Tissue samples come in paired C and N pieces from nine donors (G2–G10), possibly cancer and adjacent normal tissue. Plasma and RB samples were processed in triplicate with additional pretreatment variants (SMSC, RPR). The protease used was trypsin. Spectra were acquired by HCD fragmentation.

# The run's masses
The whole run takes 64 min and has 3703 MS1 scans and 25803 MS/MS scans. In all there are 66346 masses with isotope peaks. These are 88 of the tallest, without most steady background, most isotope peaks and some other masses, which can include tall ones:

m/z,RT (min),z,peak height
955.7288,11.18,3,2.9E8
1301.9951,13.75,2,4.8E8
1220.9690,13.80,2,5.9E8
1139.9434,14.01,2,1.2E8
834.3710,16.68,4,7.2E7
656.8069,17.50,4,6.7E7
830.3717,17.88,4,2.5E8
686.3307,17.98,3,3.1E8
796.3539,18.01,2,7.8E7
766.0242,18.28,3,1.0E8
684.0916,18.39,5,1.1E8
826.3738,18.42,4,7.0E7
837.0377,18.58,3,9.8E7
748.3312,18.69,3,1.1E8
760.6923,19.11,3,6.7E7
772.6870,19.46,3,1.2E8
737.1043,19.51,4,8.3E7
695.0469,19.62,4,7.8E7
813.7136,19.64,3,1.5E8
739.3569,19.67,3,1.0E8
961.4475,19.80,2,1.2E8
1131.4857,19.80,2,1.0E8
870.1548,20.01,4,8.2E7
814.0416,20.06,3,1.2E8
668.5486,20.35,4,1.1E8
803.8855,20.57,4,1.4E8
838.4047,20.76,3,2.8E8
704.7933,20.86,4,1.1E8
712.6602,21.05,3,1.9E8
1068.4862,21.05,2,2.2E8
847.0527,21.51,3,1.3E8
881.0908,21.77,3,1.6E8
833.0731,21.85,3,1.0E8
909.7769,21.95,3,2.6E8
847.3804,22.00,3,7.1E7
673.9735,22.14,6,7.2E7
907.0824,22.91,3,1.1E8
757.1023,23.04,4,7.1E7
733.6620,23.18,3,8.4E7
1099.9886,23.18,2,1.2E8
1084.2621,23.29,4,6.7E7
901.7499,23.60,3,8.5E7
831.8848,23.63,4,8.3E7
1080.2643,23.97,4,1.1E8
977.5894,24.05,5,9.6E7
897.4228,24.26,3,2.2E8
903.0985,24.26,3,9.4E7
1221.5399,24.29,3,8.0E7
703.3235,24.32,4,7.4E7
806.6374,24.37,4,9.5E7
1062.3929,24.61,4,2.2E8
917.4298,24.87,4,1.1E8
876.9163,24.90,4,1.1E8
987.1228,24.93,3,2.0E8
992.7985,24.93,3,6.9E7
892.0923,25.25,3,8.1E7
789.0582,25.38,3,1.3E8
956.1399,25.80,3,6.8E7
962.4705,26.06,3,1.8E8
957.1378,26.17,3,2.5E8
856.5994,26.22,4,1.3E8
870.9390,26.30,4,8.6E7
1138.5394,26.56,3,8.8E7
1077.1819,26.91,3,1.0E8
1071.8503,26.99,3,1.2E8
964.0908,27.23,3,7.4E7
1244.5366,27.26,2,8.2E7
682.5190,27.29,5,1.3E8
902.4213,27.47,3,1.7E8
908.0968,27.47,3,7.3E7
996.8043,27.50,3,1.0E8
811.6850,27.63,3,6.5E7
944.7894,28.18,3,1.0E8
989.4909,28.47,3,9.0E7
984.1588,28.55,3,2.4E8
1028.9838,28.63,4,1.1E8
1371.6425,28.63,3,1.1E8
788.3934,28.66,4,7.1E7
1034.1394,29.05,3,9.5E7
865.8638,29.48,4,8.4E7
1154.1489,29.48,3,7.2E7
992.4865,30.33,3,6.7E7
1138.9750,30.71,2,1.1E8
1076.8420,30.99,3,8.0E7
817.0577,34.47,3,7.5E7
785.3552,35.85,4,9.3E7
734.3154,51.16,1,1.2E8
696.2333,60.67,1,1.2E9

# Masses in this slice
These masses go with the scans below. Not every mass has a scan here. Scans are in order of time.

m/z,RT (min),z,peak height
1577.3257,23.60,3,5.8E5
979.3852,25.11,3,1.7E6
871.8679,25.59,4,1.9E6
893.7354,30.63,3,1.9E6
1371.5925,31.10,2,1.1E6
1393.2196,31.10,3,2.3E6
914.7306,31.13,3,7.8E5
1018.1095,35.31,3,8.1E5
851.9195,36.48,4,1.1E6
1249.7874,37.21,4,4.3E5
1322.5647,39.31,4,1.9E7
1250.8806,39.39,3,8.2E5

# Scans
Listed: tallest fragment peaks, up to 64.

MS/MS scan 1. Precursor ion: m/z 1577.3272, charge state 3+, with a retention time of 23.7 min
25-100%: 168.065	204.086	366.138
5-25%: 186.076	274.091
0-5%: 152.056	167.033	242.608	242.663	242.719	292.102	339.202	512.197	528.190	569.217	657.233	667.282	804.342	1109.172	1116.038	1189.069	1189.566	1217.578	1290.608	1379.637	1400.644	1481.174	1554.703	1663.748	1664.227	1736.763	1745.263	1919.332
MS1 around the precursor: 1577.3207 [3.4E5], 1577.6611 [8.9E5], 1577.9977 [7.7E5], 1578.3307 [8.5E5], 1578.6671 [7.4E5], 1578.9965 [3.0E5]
Top candidate: unassigned

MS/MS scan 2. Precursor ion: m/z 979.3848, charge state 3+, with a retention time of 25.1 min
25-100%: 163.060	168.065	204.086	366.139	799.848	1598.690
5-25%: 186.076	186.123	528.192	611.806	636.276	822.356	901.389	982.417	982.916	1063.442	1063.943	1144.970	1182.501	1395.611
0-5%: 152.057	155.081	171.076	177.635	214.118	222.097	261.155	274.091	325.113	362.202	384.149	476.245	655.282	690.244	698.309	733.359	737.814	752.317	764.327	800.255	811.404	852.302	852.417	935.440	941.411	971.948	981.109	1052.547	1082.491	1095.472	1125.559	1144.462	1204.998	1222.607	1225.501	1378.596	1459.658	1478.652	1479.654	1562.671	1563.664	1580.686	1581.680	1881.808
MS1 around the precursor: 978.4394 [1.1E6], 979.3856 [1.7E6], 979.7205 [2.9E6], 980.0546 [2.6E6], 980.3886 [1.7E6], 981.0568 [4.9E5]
Top candidate: N[Glycan:HexNAc2Hex7]VSC[Carbamidomethyl]LWC[Carbamidomethyl]NTNK [0.90]
Fragment matches:
168.065,HexNAc-2H2O oxonium
186.076,HexNAc-H2O oxonium
186.123,a2
204.086,HexNAc oxonium
214.118,b2
261.155,y2
362.202,y3
366.139,HexHexNAc oxonium
476.245,y4
528.192,Hex2HexNAc oxonium
636.276,y5
655.282,Y3^3+
698.309,Y0^2+
799.848,Y1^2+
822.356,y6
901.389,Y2^2+
935.440,y7
982.417,Y3^2+
982.916,Y3^2+ M+1
1063.442,Y4^2+
1063.943,Y4^2+ M+1
1095.472,y8
1144.462,Y5^2+
1144.970,Y5^2+ M+1
1182.501,y9
1395.611,Y0
1598.690,Y1

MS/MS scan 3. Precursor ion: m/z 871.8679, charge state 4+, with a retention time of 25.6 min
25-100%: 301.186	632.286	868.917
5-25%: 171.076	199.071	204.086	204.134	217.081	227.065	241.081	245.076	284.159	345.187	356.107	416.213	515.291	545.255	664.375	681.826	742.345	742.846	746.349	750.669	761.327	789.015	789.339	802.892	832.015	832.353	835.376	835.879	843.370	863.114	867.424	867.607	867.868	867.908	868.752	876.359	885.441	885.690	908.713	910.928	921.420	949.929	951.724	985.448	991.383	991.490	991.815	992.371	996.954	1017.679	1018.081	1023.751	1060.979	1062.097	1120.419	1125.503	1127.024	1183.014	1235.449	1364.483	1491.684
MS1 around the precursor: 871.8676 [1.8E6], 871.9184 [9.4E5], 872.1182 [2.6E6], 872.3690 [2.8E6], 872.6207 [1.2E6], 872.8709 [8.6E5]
Top candidate: LKDLGHPVEEEDELESGDQEDEDDESEDPGK [0.99]
Fragment matches:
199.071,int ES-H2O
204.134,y2
217.081,int ES
227.065,int ED-H2O
245.076,int ED
284.159,y3-NH3
301.186,y3
416.213,y4
545.255,y5
632.286,y6
664.375,b6
681.826,b12^2+
746.349,b13^2+
750.669,b20^3+
761.327,y7
789.015,b21^3+
802.892,b14^2+
867.607,parent-NH3^4+
876.359,y8
908.713,b24^3+
910.928,b16^2+
951.724,b25^3+
991.383,y9
996.954,b18^2+
1023.751,b27^3+
1060.979,b19^2+
1062.097,b28^3+
1120.419,y10
1125.503,b20^2+
1183.014,b21^2+
1235.449,y11
1364.483,y12
1491.684,b13

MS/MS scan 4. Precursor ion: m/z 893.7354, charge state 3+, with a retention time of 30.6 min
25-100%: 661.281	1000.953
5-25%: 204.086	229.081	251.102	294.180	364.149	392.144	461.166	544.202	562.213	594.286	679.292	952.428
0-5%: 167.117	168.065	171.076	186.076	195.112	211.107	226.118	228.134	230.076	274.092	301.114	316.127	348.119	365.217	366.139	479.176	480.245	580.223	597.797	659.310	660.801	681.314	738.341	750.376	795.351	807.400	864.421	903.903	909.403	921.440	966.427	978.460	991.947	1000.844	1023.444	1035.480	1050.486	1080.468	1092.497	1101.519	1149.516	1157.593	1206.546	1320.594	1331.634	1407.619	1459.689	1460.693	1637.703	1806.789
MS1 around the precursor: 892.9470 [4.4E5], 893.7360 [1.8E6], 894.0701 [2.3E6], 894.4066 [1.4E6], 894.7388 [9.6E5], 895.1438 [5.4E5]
Top candidate: [Acetyl]-ADYSTVPPPSSGSAGGGGGGGGGGGVNDAFK [0.99]
Fragment matches:
167.117,int PP-CO
195.112,int PP
229.081,b2
230.076,int ND
251.102,int YS
294.180,y2
301.114,int NDA
364.149,a3
365.217,y3
392.144,b3
461.166,b4-H2O
479.176,b4
480.245,y4
562.213,b5-H2O
580.223,b5
594.286,y5
660.801,y17^2+
661.281,b6-H2O
679.292,b6
750.376,y7
807.400,y8
864.421,y9
903.903,y23^2+
921.440,y10
952.428,y24^2+
978.460,y11
991.947,y25-H2O^2+
1000.953,y25^2+
1035.480,y12
1050.486,y26^2+
1092.497,y13
1149.516,y14
1206.546,y15
1320.594,y17
1806.789,y23

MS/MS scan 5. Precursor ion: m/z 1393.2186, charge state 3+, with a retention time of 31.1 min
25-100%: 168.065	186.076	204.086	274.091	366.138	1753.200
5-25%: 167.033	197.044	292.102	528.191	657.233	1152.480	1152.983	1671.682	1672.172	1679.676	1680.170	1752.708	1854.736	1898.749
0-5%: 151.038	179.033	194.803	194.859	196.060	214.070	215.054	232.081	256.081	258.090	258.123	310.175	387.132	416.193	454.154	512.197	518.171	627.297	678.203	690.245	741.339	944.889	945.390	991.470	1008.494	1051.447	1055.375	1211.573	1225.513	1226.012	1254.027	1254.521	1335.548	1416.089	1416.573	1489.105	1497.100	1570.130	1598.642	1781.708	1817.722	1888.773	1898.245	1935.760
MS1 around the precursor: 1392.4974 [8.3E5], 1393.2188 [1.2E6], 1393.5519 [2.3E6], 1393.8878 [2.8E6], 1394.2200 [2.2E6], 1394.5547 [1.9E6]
Top candidate: AWGTPC[Carbamidomethyl]EMC[Carbamidomethyl]PAVNTSEYK carrying about 2077 Da of N-glycan of unsettled composition [0.90]
Fragment matches:
168.065,HexNAc-2H2O oxonium
186.076,HexNAc-H2O oxonium
204.086,HexNAc oxonium
258.090,int PC[Carbamidomethyl]
258.123,b2
310.175,y2
366.138,HexHexNAc oxonium
387.132,int PC[Carbamidomethyl]E
416.193,b4
512.197,HexHexNAcFuc oxonium
518.171,int PC[Carbamidomethyl]EM
528.191,Hex2HexNAc oxonium
627.297,y5
678.203,int PC[Carbamidomethyl]EMC[Carbamidomethyl]
741.339,y6
991.470,y9-NH3
1008.494,y9
1152.480,Y1^2+
1152.983,Y1^2+ M+1
1225.513,Y1+Fuc^2+
1226.012,Y1+Fuc^2+ M+1
1254.027,Y2^2+
1254.521,Y2^2+ M+1
1497.100,Y5^2+

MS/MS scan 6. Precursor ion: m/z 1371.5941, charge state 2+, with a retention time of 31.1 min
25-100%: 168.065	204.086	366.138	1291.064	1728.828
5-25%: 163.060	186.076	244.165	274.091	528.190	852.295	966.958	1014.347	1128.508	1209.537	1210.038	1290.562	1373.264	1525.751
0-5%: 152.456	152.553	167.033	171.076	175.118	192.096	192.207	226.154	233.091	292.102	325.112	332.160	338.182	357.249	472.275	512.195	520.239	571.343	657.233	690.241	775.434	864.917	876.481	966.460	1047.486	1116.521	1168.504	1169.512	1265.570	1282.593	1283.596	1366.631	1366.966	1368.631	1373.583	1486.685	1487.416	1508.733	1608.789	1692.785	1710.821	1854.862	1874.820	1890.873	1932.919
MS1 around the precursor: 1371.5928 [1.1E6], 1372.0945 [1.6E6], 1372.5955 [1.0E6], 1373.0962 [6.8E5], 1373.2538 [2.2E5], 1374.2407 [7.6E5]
Top candidate: YSVANDTGFVDIPK, glycosylated (about 1216 Da of glycan, composition uncertain) [0.90]
Fragment matches:
168.065,HexNAc-2H2O oxonium
186.076,HexNAc-H2O oxonium
204.086,HexNAc oxonium
226.154,y2-H2O
233.091,b2-H2O
244.165,y2
332.160,b3-H2O
357.249,y3
366.138,HexHexNAc oxonium
472.275,y4
528.190,Hex2HexNAc oxonium
571.343,y5
775.434,y7
864.917,Y1^2+
876.481,y8
966.460,Y2^2+
966.958,Y2^2+ M+1
1047.486,Y3^2+
1128.508,Y4^2+
1169.512,b11
1209.537,Y5^2+
1210.038,Y5^2+ M+1
1265.570,b12-NH3
1282.593,b12
1283.596,b12 M+1
1525.751,Y0
1728.828,Y1

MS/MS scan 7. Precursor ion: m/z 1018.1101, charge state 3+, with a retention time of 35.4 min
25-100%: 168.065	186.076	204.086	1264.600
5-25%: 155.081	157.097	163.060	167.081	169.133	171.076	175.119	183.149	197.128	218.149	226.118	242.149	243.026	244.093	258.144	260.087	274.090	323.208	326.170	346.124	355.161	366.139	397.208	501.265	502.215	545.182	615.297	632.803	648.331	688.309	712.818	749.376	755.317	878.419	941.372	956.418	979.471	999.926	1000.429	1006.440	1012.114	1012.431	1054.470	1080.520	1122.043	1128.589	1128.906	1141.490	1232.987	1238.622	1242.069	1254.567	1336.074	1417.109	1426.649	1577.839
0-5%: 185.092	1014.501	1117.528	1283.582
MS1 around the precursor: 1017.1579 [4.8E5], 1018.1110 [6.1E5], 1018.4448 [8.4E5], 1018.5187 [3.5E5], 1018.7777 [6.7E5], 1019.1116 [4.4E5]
Top candidate: ADDQDPIDALSGDLDSC[Carbamidomethyl]PSTTETSQNTAK [0.99]
Fragment matches:
218.149,y2
258.144,int LSG
260.087,int SGD
326.170,int DPI
397.208,int PIDA
545.182,b5
632.803,y12^2+
648.331,y6
712.818,y13^2+
749.376,y7
755.317,b7
878.419,y8
941.372,b9
956.418,y18^2+
979.471,y9
999.926,y19^2+
1000.429,y19^2+ M+1
1012.114,parent-H2O^3+
1012.431,parent-NH3^3+
1054.470,b10
1080.520,y10
1141.490,b11
1254.567,y24^2+
1264.600,y12
1426.649,b14

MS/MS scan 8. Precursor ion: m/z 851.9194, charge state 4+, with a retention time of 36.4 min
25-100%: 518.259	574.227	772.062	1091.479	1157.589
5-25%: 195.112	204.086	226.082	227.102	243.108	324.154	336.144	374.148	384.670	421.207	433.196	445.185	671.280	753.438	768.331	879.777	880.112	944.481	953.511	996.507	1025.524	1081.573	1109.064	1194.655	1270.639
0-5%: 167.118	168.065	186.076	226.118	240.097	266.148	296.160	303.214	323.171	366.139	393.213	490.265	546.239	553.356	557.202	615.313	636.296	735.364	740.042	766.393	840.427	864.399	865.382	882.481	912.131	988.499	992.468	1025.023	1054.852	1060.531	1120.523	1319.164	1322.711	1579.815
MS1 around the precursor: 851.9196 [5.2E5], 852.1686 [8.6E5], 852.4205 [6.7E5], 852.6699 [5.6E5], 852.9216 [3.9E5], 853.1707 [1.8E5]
Top candidate: NQMAEPPPPEPPAGPSEVEQQLQAEAEHLRK [0.99]
Fragment matches:
167.118,int PP-CO
195.112,int PP
226.082,b2-NH3
226.118,int PAG
227.102,int EP
243.108,b2
266.148,int PPA
303.214,y2
323.171,int PPAG
324.154,int EPP
374.148,b3
421.207,int EPPP
445.185,b4
518.259,int PPPPE
553.356,y4
557.202,b5-NH3
574.227,b5
615.313,int PPPPEP
671.280,b6
753.438,y6
768.331,b7
772.062,y21^3+
865.382,b8
879.777,y24^3+
880.112,y24^3+ M+1
882.481,y7
912.131,y25^3+
944.481,y26^3+
953.511,y8
996.507,y17^2+
1025.023,y18^2+
1025.524,y18^2+ M+1
1054.852,y29^3+
1060.531,y19^2+
1081.573,y9
1091.479,b10
1109.064,y20^2+
1157.589,y21^2+
1194.655,y10
1270.639,y23^2+
1319.164,y24^2+
1322.711,y11
1579.815,y13

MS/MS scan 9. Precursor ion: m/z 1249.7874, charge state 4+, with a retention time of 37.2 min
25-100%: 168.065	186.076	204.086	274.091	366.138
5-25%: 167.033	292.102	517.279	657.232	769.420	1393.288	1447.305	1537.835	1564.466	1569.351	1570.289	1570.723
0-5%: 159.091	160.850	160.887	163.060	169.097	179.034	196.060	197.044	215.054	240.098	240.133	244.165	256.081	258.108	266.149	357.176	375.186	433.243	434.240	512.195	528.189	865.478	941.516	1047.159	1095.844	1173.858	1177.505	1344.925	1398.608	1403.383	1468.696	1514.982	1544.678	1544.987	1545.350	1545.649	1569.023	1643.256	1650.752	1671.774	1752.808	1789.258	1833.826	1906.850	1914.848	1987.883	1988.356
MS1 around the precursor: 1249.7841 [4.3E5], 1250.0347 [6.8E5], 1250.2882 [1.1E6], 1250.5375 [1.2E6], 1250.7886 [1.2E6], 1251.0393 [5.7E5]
Top candidate: no confident match

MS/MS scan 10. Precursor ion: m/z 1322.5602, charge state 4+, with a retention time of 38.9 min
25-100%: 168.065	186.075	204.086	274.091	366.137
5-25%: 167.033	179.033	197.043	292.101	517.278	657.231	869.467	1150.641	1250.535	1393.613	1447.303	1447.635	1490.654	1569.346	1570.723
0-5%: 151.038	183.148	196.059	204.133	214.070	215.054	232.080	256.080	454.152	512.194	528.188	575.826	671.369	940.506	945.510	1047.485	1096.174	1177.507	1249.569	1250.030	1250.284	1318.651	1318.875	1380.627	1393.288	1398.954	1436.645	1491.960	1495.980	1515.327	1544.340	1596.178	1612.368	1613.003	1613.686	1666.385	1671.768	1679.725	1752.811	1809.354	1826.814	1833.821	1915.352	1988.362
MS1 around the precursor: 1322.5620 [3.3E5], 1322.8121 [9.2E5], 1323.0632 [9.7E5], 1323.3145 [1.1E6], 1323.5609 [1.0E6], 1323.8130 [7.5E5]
Top candidate: unknown

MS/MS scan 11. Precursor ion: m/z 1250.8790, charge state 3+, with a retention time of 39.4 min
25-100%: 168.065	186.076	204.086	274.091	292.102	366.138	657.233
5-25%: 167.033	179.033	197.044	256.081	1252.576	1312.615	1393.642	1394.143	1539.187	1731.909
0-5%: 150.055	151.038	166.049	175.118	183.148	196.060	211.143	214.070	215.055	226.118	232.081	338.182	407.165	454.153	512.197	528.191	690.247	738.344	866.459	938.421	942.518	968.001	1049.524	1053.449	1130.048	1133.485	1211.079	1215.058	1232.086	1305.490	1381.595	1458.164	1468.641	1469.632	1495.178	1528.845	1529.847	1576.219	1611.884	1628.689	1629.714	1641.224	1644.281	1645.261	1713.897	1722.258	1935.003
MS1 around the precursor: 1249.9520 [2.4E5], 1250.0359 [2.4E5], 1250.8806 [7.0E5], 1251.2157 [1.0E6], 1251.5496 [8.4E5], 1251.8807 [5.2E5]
Top candidate: no confident match

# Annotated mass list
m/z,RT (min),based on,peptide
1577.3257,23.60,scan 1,unlabelled
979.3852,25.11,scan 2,N[Glycan:HexNAc2Hex7]VSC[Carbamidomethyl]LWC[Carbamidomethyl]NTNK
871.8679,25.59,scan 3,LKDLGHPVEEEDELESGDQEDEDDESEDPGK
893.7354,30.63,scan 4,[Acetyl]-ADYSTVPPPSSGSAGGGGGGGGGGGVNDAFK
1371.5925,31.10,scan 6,YSVANDTGFVDIPK plus an N-glycan near 1216 Da; its composition is open
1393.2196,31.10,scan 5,"AWGTPC[Carbamidomethyl]EMC[Carbamidomethyl]PAVNTSEYK, glycosylated (about 2077 Da of glycan, composition uncertain)"
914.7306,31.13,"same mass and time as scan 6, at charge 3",YSVANDTGFVDIPK plus an N-glycan near 1216 Da; its composition is open
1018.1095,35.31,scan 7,ADDQDPIDALSGDLDSC[Carbamidomethyl]PSTTETSQNTAK
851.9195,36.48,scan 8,NQMAEPPPPEPPAGPSEVEQQLQAEAEHLRK
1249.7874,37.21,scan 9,unlabelled
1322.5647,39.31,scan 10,unlabelled
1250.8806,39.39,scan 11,unlabelled